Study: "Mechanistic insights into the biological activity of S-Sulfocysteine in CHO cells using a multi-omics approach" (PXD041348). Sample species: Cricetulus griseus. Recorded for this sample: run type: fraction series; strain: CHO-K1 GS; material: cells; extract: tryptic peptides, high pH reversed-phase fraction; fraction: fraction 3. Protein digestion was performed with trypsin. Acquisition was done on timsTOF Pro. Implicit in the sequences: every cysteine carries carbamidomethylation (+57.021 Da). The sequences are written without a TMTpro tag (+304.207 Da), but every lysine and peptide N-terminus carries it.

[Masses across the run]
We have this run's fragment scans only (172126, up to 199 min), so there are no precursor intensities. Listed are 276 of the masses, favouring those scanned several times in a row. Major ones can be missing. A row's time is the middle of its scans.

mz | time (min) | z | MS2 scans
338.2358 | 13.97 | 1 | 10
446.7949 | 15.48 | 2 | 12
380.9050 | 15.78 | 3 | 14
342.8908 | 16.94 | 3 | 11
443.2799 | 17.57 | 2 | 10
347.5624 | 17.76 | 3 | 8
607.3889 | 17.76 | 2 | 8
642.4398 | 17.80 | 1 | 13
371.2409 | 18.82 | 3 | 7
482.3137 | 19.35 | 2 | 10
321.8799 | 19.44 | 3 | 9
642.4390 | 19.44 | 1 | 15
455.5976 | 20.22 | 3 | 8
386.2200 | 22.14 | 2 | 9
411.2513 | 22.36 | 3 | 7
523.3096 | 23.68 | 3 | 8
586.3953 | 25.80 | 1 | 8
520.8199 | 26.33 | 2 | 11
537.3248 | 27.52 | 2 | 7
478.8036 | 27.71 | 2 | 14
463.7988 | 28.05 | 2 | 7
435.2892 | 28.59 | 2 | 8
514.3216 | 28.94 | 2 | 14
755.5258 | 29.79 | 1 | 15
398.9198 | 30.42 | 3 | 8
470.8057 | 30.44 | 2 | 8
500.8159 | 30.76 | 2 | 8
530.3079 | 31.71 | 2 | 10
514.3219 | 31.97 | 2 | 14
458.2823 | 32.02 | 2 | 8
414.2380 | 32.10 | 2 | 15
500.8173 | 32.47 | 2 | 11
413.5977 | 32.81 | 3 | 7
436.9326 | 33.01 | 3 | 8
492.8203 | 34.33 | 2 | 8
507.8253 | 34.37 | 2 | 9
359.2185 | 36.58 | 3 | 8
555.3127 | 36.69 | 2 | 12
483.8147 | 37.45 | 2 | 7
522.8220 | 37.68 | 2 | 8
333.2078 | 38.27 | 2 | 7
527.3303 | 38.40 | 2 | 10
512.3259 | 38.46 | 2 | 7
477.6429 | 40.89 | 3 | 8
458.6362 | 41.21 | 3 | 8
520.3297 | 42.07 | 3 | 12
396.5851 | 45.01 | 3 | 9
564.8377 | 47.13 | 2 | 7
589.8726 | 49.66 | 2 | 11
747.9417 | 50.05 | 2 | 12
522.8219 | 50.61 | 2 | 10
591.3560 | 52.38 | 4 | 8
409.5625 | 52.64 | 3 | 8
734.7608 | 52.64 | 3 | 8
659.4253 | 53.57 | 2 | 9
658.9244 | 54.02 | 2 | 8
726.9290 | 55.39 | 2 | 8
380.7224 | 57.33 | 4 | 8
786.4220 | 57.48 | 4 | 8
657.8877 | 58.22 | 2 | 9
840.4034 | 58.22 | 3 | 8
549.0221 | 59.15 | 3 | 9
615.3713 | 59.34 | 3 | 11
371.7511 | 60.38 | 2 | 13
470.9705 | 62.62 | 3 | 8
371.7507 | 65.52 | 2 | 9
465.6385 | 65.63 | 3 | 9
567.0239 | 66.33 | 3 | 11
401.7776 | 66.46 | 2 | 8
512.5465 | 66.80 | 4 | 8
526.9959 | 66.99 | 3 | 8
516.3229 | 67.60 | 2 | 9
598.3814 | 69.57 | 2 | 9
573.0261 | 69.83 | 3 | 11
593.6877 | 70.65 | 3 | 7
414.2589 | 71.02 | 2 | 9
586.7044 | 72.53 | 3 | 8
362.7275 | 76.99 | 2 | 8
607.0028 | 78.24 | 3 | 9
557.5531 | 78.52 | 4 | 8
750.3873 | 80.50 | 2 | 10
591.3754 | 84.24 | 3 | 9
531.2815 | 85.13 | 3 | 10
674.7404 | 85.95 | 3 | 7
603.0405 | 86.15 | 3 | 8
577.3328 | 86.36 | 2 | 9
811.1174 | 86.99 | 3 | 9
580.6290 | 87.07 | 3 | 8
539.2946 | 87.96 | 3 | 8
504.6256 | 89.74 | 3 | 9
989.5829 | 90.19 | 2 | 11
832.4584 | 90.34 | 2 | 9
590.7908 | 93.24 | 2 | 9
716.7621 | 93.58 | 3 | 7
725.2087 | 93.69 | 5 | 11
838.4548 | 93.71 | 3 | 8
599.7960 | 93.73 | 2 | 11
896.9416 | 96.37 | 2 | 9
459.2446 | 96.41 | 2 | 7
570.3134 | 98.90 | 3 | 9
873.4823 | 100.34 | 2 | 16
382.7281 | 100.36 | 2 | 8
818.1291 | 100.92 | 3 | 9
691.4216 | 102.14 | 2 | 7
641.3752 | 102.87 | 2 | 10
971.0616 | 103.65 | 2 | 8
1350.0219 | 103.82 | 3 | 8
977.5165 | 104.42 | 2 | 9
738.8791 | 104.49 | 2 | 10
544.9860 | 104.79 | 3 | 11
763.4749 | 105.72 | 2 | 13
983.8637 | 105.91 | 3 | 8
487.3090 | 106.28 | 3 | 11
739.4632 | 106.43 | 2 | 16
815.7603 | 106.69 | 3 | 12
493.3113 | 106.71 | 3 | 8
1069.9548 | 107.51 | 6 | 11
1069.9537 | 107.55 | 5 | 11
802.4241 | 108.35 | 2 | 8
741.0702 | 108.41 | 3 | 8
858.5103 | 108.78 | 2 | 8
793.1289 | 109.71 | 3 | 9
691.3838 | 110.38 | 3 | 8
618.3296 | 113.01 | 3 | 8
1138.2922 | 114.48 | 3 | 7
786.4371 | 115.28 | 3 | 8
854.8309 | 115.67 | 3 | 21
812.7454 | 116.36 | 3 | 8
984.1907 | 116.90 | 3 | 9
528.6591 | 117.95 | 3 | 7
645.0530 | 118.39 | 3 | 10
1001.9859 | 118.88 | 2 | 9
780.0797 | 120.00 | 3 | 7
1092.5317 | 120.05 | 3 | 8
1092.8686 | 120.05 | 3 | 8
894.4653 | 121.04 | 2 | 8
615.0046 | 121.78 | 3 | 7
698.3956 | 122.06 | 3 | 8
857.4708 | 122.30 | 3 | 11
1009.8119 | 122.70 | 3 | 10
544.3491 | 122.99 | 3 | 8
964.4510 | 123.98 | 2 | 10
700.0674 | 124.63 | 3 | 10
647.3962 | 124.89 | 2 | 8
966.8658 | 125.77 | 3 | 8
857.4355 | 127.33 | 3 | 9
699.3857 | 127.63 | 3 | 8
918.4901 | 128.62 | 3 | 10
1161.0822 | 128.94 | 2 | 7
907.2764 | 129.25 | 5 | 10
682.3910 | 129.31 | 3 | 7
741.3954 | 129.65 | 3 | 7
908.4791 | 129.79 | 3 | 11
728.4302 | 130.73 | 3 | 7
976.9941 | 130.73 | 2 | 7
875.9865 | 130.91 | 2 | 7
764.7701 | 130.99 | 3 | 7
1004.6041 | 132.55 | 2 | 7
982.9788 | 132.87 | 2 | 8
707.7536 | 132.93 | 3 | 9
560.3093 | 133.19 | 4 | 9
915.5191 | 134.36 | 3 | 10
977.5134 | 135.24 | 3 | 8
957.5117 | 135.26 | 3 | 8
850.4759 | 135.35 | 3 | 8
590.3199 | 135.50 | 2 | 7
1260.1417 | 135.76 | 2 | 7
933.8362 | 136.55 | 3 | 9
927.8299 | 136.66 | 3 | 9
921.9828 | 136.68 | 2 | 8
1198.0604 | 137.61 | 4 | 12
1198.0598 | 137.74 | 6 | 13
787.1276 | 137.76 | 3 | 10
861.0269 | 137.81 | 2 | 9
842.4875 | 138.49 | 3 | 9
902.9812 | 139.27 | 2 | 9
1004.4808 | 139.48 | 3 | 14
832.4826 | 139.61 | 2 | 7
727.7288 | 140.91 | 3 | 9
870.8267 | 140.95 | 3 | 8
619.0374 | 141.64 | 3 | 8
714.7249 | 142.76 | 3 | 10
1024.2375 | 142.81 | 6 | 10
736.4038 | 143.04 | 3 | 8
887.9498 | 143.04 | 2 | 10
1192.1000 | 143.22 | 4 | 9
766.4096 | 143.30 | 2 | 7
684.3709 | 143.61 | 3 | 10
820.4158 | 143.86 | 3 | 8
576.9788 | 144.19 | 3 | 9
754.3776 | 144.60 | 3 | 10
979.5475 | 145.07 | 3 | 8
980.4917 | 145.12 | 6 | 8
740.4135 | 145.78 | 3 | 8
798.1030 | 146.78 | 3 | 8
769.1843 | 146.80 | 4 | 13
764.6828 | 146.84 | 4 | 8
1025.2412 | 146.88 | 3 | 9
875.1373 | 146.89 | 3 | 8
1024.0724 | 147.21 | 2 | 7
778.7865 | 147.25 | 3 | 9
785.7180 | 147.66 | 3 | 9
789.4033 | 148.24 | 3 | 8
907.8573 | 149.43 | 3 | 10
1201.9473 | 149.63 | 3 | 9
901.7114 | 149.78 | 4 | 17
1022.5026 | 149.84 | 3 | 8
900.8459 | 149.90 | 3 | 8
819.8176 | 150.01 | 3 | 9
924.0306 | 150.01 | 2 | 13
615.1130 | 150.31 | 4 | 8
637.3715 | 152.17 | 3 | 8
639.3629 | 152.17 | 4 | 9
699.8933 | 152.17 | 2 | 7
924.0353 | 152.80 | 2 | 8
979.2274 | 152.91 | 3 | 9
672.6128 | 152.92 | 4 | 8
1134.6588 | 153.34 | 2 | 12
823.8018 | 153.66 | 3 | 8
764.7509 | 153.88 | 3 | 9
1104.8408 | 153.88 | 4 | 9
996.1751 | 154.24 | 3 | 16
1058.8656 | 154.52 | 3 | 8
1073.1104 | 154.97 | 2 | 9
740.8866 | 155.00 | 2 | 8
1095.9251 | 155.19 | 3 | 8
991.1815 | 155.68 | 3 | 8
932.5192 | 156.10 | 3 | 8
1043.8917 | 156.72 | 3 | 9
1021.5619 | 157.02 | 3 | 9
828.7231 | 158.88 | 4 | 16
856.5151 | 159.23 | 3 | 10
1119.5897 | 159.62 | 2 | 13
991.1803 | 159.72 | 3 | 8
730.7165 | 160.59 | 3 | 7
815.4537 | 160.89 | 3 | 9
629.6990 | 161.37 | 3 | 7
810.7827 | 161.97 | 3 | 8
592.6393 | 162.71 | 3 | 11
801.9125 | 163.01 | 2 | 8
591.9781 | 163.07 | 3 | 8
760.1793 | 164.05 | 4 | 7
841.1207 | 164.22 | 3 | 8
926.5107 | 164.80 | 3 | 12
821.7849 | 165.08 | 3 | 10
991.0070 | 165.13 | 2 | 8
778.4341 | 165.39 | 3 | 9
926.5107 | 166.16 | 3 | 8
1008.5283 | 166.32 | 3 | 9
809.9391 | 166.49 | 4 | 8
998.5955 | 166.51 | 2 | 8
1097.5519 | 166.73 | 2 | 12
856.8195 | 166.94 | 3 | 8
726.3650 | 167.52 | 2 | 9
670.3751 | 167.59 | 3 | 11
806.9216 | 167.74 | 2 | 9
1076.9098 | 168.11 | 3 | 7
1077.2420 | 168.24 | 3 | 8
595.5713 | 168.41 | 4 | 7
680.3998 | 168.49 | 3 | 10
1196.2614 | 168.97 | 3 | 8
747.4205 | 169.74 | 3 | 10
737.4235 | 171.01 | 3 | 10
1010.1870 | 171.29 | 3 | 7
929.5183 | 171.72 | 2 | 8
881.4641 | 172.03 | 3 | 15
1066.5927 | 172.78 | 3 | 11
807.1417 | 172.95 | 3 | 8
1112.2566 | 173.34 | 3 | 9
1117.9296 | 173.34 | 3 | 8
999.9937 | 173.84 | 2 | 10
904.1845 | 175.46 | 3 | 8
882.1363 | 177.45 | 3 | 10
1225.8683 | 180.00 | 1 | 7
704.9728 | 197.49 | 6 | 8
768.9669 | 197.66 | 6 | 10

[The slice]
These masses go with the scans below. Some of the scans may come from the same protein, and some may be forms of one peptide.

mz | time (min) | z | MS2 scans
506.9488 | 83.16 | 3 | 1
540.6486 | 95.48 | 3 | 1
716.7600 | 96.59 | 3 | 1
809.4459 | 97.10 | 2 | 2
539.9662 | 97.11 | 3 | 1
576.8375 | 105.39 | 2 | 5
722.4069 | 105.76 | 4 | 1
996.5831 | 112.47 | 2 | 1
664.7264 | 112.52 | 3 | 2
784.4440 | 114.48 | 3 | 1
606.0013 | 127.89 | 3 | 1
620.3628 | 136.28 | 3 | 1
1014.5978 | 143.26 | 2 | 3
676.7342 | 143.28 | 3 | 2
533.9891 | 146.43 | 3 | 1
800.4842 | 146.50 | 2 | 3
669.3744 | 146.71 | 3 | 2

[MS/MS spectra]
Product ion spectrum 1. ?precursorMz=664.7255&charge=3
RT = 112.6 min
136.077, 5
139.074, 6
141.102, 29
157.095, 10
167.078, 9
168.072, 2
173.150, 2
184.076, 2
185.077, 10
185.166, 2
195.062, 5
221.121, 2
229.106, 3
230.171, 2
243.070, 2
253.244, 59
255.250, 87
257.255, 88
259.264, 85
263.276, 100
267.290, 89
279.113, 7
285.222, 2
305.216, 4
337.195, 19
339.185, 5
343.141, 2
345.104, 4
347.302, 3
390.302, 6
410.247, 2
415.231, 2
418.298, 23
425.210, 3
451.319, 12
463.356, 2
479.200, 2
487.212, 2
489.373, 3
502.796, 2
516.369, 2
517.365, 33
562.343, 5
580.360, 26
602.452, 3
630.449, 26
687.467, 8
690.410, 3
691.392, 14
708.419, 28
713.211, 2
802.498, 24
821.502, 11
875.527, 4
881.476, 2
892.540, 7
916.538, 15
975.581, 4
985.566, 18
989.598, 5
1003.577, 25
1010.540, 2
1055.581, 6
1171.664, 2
Ranking:
  LVLGDNSPALQEK (99%)
Assigned peaks:
305.216: whole tag
390.302: a1
418.298: b1
451.319: y1
489.373: a2
517.365: b2
580.360: y2
602.452: a3
630.449: b3
687.467: b4
690.410: y3-H2O
691.392: y3-NH3
708.419: y3
802.498: b5
821.502: y4
892.540: y5
916.538: b6
975.581: a7
985.566: b7-H2O
989.598: y6
1003.577: b7
1171.664: b9

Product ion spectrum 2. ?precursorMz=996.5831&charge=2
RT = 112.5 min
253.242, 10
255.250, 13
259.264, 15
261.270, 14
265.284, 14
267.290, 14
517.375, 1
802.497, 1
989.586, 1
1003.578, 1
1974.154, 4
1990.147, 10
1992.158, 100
The same neutral mass as scan 1, at another charge and at about the same time. Recurring here: scan 1's b2, b5, b7 and y6.
Ranking:
  LVLGDNSPALQEK (90%)
Assigned peaks:
517.375: b2
802.497: b5
989.586: y6
1003.578: b7
1992.158: precursor

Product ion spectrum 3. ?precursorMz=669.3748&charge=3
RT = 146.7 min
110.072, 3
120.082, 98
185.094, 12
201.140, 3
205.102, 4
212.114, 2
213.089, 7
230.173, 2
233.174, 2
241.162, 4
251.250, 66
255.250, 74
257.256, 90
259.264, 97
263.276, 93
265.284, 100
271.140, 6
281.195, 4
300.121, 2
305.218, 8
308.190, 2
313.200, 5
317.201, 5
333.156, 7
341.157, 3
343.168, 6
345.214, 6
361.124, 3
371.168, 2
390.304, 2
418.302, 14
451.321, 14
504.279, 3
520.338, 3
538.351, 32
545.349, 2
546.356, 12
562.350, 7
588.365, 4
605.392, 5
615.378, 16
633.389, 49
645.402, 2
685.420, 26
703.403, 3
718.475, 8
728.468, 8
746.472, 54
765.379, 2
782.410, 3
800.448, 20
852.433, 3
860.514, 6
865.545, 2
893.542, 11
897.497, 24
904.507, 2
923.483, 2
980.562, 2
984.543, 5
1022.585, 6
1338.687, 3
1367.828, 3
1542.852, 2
Ranking:
  LQSLFESPDFSK (99%)
Assigned peaks:
120.082: Imm-F
300.121: SPD internal
390.304: a1
418.302: b1
451.321: y1
520.338: y2-H2O
538.351: y2
546.356: b2
605.392: a3
615.378: b3-H2O
633.389: b3
685.420: y3
718.475: a4
728.468: b4-H2O
746.472: b4
800.448: y4
865.545: a5
893.542: b5
897.497: y5
984.543: y6
1022.585: b6

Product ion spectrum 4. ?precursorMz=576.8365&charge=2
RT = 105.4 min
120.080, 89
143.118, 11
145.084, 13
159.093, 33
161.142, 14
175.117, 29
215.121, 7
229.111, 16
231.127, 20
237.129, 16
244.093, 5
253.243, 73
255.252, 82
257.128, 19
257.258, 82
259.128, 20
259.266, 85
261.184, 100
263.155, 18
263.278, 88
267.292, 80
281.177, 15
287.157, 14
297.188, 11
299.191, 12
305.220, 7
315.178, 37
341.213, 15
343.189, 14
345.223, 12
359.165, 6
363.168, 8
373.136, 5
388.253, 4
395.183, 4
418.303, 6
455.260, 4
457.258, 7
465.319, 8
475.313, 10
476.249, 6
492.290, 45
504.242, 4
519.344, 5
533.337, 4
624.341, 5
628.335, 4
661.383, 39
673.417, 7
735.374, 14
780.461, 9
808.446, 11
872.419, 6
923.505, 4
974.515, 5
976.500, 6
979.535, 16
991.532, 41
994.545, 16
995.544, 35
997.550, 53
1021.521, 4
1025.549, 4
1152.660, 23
Ranking:
  IGADFLGR (95%)
Assigned peaks:
120.080: Imm-F
175.117: y1
345.223: y3
418.303: b1
475.313: b2
492.290: y4
661.383: b4
735.374: y7
808.446: b5
1152.660: precursor

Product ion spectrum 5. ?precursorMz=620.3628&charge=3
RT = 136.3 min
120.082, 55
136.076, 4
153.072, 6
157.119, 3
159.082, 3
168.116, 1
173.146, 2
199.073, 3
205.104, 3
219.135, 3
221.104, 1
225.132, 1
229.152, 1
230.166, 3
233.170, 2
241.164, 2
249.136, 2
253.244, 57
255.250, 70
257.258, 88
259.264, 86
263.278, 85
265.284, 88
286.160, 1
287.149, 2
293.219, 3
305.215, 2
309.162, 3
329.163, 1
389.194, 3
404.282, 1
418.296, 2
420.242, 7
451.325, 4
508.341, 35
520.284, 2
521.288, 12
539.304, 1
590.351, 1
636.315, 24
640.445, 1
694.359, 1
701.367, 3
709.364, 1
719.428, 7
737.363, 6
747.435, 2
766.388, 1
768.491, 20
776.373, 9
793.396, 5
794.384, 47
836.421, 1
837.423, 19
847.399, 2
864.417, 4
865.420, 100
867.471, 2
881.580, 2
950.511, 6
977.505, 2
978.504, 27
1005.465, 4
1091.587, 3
Ranking:
  DTDTGALLFIGK (99%)
Assigned peaks:
120.082: Imm-F
305.215: whole tag
420.242: b1
508.341: y2
521.288: b2
636.315: b3
709.364: a4
737.363: b4
766.388: a5
768.491: y4
776.373: b5-H2O
794.384: b5
837.423: a6
865.420: b6
881.580: y5
950.511: a7
978.504: b7
1091.587: b8

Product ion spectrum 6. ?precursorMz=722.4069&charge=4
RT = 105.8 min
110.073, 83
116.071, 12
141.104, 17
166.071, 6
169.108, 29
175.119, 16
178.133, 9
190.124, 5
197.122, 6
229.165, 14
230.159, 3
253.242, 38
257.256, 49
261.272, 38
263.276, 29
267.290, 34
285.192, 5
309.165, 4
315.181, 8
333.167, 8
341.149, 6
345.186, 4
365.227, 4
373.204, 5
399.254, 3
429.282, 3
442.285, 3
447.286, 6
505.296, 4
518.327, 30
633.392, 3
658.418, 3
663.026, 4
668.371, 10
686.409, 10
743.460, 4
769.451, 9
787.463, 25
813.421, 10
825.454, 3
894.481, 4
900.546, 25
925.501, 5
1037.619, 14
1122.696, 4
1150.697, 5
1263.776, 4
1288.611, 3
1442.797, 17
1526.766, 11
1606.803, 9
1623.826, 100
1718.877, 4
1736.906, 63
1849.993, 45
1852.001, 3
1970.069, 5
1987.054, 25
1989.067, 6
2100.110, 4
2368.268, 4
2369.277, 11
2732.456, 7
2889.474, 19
Ranking:
  AAAPATLHLLPCEVQVSRPAPVER (99%)
Assigned peaks:
110.073: Imm-H
175.119: y1
429.282: b2-H2O
447.286: b2
518.327: b3
658.418: a5
663.026: y17³⁺
668.371: y6
686.409: b5
769.451: b6-H2O
787.463: b6
825.454: b13²⁺
894.481: y8-NH3
900.546: b7
925.501: y16²⁺
1122.696: a9
1150.697: b9
1263.776: b10
1526.766: y13
1606.803: y14-NH3
1623.826: y14
1736.906: y15
1849.993: y16
1987.054: y17
2369.277: y21

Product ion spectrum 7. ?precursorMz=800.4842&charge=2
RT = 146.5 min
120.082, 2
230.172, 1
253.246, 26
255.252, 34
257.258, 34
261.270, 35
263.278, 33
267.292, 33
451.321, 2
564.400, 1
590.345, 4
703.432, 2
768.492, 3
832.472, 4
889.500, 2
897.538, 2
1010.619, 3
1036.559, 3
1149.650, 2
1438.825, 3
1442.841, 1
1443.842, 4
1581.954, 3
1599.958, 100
Ranking:
  GLDLEGFLK (90%)
Assigned peaks:
120.082: Imm-F
451.321: y1
564.400: y2
590.345: b3
703.432: b4
768.492: y4
832.472: b5
889.500: b6
897.538: y5
1010.619: y6
1036.559: b7
1149.650: b8
1599.958: precursor

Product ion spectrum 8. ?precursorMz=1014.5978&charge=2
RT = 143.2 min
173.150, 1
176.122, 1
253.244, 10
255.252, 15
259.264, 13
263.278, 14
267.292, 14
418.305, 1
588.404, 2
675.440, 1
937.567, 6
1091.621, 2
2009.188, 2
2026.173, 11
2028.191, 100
Ranking:
  IVASTLSDPELFK (90%)
Assigned peaks:
418.305: b1
588.404: b3
675.440: b4
937.567: y5
1091.621: b8
2028.191: precursor

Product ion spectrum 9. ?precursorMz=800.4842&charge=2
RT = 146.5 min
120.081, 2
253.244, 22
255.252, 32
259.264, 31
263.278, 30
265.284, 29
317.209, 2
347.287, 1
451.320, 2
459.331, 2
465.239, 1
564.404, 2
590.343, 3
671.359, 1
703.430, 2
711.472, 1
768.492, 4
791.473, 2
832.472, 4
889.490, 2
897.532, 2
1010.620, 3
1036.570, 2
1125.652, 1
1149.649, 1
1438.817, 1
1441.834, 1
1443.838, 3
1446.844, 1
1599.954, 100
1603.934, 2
The same precursor as scan 7 and at about the same time. The peaks in common include scan 7's b6, b7, b8, y1, y2, y4, y5 and y6.
Ranking:
  GLDLEGFLK (90%)
Assigned peaks:
120.081: Imm-F
451.320: y1
564.404: y2
590.343: b3
703.430: b4
711.472: y3
768.492: y4
791.473: precursor-H2O²⁺
832.472: b5
889.490: b6
897.532: y5
1010.620: y6
1036.570: b7
1125.652: y7
1149.649: b8
1599.954: precursor

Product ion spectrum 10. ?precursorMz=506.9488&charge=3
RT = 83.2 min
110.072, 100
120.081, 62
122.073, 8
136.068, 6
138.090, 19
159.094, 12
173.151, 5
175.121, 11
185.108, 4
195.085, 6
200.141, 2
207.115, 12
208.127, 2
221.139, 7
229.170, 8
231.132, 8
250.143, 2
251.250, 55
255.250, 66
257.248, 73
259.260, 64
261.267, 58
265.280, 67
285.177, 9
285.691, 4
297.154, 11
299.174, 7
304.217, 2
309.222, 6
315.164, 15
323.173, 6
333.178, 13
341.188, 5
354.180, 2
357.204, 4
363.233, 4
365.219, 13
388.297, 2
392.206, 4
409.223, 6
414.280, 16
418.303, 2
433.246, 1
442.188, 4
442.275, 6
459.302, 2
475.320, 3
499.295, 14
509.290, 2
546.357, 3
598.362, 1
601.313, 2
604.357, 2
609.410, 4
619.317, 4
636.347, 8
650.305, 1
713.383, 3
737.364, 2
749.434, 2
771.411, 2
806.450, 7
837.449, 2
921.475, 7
Ranking:
  HGVDGLQVSFR (99%)
Assigned peaks:
110.072: Imm-H
120.081: Imm-F
175.121: y1
297.154: QVS-H2O internal
299.174: GLQ internal
315.164: QVS internal
357.204: b4²⁺
409.223: y3
414.280: a1
433.246: b6-H2O²⁺
442.275: b1
499.295: b2
598.362: b3
619.317: y5-NH3
636.347: y5
713.383: b4
749.434: y6
806.450: y7
921.475: y8

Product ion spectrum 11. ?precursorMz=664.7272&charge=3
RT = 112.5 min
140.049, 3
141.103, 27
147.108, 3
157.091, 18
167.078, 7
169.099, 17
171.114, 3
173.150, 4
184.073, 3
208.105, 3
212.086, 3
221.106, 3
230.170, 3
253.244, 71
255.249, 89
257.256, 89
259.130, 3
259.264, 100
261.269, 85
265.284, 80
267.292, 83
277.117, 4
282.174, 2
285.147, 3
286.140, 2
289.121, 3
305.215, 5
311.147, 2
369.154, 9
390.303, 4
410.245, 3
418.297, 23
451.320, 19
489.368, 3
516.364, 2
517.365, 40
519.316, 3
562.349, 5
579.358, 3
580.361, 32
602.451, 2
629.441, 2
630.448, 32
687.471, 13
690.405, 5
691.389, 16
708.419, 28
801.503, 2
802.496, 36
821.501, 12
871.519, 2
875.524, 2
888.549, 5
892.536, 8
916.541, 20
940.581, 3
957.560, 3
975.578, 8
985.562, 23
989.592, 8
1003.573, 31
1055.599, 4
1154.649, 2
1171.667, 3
Same precursor as scan 1 and at about the same time. Shared peaks include that scan's b7, b9, y1, y2, y3, y4, y5 and y6.
Ranking:
  LVLGDNSPALQEK (99%)
Assigned peaks:
282.174: y2-NH3²⁺
286.140: LGD internal
305.215: whole tag
390.303: a1
418.297: b1
451.320: y1
489.368: a2
517.365: b2
562.349: y2-H2O
580.361: y2
602.451: a3
630.448: b3
687.471: b4
690.405: y3-H2O
691.389: y3-NH3
708.419: y3
802.496: b5
821.501: y4
888.549: a6
892.536: y5
916.541: b6
975.578: a7
985.562: b7-H2O
989.592: y6
1003.573: b7
1171.667: b9

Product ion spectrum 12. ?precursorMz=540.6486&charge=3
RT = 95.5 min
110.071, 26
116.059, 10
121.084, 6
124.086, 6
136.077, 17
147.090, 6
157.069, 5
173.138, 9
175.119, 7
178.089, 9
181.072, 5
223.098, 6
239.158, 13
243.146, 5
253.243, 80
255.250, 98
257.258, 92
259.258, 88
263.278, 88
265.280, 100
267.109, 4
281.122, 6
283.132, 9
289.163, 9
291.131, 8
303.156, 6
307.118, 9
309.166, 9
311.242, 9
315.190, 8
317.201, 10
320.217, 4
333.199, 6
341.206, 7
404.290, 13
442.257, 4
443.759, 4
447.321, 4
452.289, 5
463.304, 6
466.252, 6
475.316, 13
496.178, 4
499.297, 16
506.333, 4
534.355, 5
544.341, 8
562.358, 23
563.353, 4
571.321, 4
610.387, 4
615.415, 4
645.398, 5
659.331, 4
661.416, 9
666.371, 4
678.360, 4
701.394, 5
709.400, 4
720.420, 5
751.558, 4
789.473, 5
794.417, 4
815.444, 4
Ranking:
  VASVQSLGGTGALR (90%)
Assigned peaks:
175.119: y1
404.290: b1
447.321: a2
475.316: b2
499.297: y5-H2O
534.355: a3
544.341: b3-H2O
562.358: b3
661.416: b4
789.473: b5

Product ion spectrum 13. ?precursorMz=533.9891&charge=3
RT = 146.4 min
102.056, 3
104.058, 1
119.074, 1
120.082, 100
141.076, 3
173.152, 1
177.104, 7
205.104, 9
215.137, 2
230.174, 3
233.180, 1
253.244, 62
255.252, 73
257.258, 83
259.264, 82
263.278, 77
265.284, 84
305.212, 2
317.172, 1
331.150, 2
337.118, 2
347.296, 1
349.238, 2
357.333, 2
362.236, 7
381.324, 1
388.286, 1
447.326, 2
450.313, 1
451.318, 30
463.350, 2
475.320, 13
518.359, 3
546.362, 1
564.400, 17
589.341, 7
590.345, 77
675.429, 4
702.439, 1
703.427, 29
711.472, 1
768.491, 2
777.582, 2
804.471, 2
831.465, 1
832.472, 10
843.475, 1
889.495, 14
Same neutral mass as scan 7, in a different charge state and at about the same time. The peaks in common include scan 7's b3, b4, b5, b6, y1, y2 and y4.
Ranking:
  GLDLEGFLK (99%)
Assigned peaks:
102.056: Imm-E
120.082: Imm-F
305.212: whole tag
362.236: b1
447.326: a2
451.318: y1
475.320: b2
564.400: y2
590.345: b3
703.427: b4
711.472: y3
768.491: y4
804.471: a5
832.472: b5
889.495: b6

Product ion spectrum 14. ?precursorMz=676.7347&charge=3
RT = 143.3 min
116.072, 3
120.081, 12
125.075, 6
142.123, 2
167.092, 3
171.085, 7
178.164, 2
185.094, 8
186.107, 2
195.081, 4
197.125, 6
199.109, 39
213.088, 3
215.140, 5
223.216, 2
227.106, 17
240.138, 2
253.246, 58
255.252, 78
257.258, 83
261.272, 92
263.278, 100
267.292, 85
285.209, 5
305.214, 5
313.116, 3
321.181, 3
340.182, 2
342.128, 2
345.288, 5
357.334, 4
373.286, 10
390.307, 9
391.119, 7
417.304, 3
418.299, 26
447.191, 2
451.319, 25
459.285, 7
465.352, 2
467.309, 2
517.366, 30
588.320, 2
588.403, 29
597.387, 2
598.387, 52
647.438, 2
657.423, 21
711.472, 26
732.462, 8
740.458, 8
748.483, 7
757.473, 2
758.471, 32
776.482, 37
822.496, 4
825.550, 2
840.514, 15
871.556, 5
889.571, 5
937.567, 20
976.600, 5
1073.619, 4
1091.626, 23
Same neutral mass as scan 8, in a different charge state and at about the same time. Recurring here: scan 8's b1, b3, b8 and y5.
Ranking:
  IVASTLSDPELFK (99%)
Assigned peaks:
120.081: Imm-F
305.214: whole tag
342.128: DPE internal
390.307: a1
418.299: b1
451.319: y1
517.366: b2
588.403: b3
598.387: y2
657.423: b4-H2O
711.472: y3
748.483: a5
758.471: b5-H2O
776.482: b5
822.496: y4-H2O
840.514: y4
871.556: b6-H2O
889.571: b6
937.567: y5
976.600: b7
1073.619: b8-H2O
1091.626: b8

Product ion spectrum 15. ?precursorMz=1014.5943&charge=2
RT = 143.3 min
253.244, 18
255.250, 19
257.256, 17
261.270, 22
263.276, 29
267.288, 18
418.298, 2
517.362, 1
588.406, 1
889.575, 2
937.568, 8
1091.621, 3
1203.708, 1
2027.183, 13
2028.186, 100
Same precursor as scan 8 and at about the same time. Shared peaks include that scan's b1, b3, b8 and y5.
Ranking:
  IVASTLSDPELFK (90%)
Assigned peaks:
418.298: b1
517.362: b2
588.406: b3
889.575: b6
937.568: y5
1091.621: b8
2028.186: precursor

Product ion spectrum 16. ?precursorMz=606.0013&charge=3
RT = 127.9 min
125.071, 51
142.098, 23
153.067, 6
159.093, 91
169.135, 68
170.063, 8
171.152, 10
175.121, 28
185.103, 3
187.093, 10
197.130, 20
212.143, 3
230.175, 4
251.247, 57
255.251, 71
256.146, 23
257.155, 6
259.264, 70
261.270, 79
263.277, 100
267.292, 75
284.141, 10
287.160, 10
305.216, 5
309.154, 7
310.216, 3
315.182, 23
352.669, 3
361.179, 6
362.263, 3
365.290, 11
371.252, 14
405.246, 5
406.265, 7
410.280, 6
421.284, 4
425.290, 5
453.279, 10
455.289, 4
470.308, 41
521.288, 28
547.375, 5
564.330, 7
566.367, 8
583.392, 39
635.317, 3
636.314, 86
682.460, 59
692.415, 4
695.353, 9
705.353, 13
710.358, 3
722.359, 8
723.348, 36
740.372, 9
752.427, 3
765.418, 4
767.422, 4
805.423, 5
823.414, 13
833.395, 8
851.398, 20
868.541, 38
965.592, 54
Ranking:
  TDDSQPWVLPVVR (99%)
Assigned peaks:
159.093: Imm-W
175.121: y1
305.216: whole tag
406.265: b1
453.279: y4-NH3
470.308: y4
521.288: b2
566.367: y5-NH3
583.392: y5
636.314: b3
682.460: y6
692.415: PWVLPV internal
695.353: a4
723.348: b4
823.414: a5
833.395: b5-H2O
851.398: b5
868.541: y7
965.592: y8

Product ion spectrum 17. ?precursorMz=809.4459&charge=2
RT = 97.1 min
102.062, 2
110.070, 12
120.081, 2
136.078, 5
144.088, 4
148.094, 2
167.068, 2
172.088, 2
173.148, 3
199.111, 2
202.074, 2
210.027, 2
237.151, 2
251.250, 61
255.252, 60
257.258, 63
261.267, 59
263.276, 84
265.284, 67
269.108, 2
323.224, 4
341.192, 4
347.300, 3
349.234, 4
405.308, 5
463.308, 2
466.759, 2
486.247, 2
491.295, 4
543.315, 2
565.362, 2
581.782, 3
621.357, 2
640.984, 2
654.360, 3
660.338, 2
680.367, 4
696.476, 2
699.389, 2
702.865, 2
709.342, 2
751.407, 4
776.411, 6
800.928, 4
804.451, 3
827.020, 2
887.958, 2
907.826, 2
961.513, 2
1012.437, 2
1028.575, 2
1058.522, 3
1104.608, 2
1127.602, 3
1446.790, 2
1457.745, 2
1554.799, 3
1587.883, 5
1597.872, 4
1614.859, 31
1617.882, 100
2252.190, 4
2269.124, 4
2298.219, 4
Ranking:
  WYNGIDNK (90%)
Assigned peaks:
136.078: Imm-Y
463.308: a1
491.295: b1
565.362: y2
654.360: b2
800.928: precursor-NH3²⁺
1127.602: y7
1617.882: precursor

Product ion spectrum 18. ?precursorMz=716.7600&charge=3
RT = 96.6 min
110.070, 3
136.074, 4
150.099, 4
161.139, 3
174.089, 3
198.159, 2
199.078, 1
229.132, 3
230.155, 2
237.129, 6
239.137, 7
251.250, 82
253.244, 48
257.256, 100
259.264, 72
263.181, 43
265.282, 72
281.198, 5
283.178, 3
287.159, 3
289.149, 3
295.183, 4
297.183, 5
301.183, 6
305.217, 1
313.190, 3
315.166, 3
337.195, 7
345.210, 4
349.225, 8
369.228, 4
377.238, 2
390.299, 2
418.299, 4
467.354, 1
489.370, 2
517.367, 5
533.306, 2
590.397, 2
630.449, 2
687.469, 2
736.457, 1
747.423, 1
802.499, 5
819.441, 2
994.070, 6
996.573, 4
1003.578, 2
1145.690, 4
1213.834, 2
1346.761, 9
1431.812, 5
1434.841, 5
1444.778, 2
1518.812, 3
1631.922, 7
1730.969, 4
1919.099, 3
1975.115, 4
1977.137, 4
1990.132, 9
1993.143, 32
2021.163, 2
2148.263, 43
Compared with scan 11, the neutral mass is about 156.10 Da heavier. Shared peaks include that scan's b1, b2, b3, b4, b5 and b7. Moved by the same mass: that scan's y2 to 736.457 (y3 here), y6 to 1145.690 (y7 here).
Ranking:
  LVLGDNSPALQEKR (90%)
Assigned peaks:
390.299: a1
418.299: b1
489.370: a2
517.367: b2
590.397: y2-NH3
630.449: b3
687.469: b4
736.457: y3
802.499: b5
1003.578: b7
1145.690: y7
1346.761: y9
1444.778: y10-NH3
1518.812: y11
1631.922: y12
1730.969: y13
2148.263: precursor

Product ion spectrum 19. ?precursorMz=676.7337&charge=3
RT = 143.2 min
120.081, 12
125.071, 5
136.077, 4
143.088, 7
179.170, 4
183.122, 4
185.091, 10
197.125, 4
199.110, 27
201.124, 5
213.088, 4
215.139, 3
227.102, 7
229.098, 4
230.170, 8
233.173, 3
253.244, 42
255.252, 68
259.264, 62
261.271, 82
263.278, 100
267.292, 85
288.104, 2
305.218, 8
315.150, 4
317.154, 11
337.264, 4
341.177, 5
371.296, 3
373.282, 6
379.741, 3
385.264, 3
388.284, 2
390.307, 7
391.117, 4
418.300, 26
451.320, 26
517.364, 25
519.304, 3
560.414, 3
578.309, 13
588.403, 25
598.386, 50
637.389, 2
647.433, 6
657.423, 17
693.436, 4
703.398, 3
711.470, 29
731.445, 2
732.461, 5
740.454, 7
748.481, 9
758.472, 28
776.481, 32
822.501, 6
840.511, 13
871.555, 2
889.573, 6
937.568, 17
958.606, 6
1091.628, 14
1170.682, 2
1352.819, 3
Same neutral mass as scan 8, at another charge and at about the same time. Shared peaks include that scan's b1, b3, b8 and y5.
Ranking:
  IVASTLSDPELFK (99%)
Assigned peaks:
120.081: Imm-F
390.307: a1
418.300: b1
451.320: y1
517.364: b2
560.414: a3
588.403: b3
598.386: y2
657.423: b4-H2O
711.470: y3
758.472: b5-H2O
776.481: b5
822.501: y4-H2O
840.511: y4
871.555: b6-H2O
889.573: b6
937.568: y5
1091.628: b8
1170.682: b9-H2O

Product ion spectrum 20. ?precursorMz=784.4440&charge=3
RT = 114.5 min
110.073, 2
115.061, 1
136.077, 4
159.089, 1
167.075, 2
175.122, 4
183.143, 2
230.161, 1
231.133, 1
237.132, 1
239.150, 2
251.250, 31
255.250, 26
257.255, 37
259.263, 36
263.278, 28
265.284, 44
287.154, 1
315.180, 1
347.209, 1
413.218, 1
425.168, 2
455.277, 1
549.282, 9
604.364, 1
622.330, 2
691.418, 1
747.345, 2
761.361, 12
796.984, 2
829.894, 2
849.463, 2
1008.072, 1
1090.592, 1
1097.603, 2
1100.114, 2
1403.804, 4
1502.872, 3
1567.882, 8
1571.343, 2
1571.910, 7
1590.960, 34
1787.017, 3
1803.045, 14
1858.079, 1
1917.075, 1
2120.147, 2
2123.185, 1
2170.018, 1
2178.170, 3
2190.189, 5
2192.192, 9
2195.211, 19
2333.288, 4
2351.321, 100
Ranking:
  EDPDPLKVNLGVGAYR (90%)
Assigned peaks:
136.077: Imm-Y
175.122: y1
549.282: b2
622.330: y6
761.361: b4
849.463: y8
1403.804: b7
1502.872: b8
1590.960: y12
1787.017: b11
1803.045: y14
2351.321: precursor

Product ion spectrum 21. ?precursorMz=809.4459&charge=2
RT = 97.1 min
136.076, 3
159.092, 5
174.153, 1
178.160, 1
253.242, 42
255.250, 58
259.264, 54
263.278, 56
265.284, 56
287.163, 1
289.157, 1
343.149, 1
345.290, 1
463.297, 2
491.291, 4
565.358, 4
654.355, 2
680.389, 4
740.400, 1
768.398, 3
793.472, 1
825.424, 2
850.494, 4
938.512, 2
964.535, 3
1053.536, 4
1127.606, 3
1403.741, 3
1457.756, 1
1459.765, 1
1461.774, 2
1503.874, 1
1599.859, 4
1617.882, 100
Same precursor as scan 17 and at about the same time. The peaks in common include scan 17's b1, b2, y2 and y7.
Ranking:
  WYNGIDNK (90%)
Assigned peaks:
136.076: Imm-Y
159.092: Imm-W
463.297: a1
491.291: b1
565.358: y2
654.355: b2
680.389: y3
740.400: a3
768.398: b3
793.472: y4
825.424: b4
850.494: y5
938.512: b5
964.535: y6
1053.536: b6
1127.606: y7
1617.882: precursor

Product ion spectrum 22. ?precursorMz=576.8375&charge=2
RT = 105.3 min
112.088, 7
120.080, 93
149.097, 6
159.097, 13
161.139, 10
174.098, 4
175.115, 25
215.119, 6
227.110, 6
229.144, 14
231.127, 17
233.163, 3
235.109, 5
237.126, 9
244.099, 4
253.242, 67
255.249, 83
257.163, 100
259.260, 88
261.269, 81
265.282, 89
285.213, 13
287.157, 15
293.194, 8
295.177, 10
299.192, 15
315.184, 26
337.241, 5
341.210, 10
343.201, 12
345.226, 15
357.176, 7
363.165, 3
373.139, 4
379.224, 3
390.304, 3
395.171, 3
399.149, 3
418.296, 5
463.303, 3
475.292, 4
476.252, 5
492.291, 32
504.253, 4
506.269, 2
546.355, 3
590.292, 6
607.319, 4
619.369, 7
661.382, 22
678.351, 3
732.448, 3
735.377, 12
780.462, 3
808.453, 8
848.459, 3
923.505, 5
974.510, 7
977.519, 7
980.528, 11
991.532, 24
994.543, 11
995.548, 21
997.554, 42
Same precursor as scan 4 and at about the same time. Recurring here: scan 4's b1, b4, b5, y3, y4 and y7.
Ranking:
  IGADFLGR (95%)
Assigned peaks:
112.088: Imm-R-NH3
120.080: Imm-F
345.226: y3
390.304: a1
418.296: b1
492.291: y4
546.355: b3
590.292: y5-NH3
607.319: y5
661.382: b4
678.351: y6
735.377: y7
808.453: b5

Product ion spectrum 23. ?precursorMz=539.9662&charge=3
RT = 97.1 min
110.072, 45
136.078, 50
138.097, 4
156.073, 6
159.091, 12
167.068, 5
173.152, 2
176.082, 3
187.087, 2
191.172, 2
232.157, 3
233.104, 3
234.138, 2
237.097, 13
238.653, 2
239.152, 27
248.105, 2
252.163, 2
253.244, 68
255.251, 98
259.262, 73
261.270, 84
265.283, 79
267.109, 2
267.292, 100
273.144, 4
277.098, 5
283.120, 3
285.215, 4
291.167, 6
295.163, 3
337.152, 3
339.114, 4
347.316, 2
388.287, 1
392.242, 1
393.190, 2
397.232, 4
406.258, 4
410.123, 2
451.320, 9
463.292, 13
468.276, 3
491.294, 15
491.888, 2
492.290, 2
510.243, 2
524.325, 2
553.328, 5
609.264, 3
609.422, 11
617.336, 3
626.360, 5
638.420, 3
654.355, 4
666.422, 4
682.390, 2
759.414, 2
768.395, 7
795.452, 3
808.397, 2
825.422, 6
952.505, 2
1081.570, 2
The same neutral mass as scan 21, at another charge and at about the same time. The peaks in common include scan 21's b1, b2, b3 and b4.
Ranking:
  WYNGIDNK (90%)
Assigned peaks:
136.078: Imm-Y
159.091: Imm-W
451.320: y1
491.294: b1
626.360: a2
654.355: b2
768.395: b3
808.397: b4-NH3
825.422: b4

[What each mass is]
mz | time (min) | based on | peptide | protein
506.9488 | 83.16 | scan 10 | HGVDGLQVSFR | Rnaseh2c
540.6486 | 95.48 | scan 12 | VASVQSLGGTGALR | Got1
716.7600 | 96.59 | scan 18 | LVLGDNSPALQEKR | Got1
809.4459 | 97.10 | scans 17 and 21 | WYNGIDNK | Got1
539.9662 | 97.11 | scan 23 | WYNGIDNK | Got1
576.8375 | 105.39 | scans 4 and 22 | IGADFLGR | Got1
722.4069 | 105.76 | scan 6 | AAAPATLHLLPCEVQVSRPAPVER | Rnaseh2c
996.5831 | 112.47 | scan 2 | LVLGDNSPALQEK | Got1
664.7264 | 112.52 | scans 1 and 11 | LVLGDNSPALQEK | Got1
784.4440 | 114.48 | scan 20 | EDPDPLKVNLGVGAYR | Got1
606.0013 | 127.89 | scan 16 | TDDSQPWVLPVVR | Got1
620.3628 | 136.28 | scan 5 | DTDTGALLFIGK | Serpinf1
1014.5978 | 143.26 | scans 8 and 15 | IVASTLSDPELFK | Got1
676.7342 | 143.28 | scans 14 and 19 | IVASTLSDPELFK | Got1
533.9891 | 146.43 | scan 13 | GLDLEGFLK | Got1
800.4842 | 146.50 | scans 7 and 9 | GLDLEGFLK | Got1
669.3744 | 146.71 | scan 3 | LQSLFESPDFSK | Serpinf1

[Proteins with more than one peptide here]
- Scans 1, 2, 4, 7, 8, 9, 11, 12, 13, 14, 15, 16, 17, 18, 19, 20, 21, 22 and 23: 9 peptides of Aspartate aminotransferase (Got1, G3GZZ0). These scans cover residues 27-55, 87-130, 168-176 and 306-318 of its 413 residues.
- Scans 3 and 5: 2 peptides of Pigment epithelium-derived factor isoform X2 (Serpinf1, A0A8C2LP82). These scans cover residues 334-345 and 400-411 of its 418 residues.
- Scans 6 and 10: 2 peptides of Ribonuclease H2 subunit C isoform X1 (Rnaseh2c, A0A9J7JDW6). These scans cover residues 23-46 and 54-64 of its 171 residues.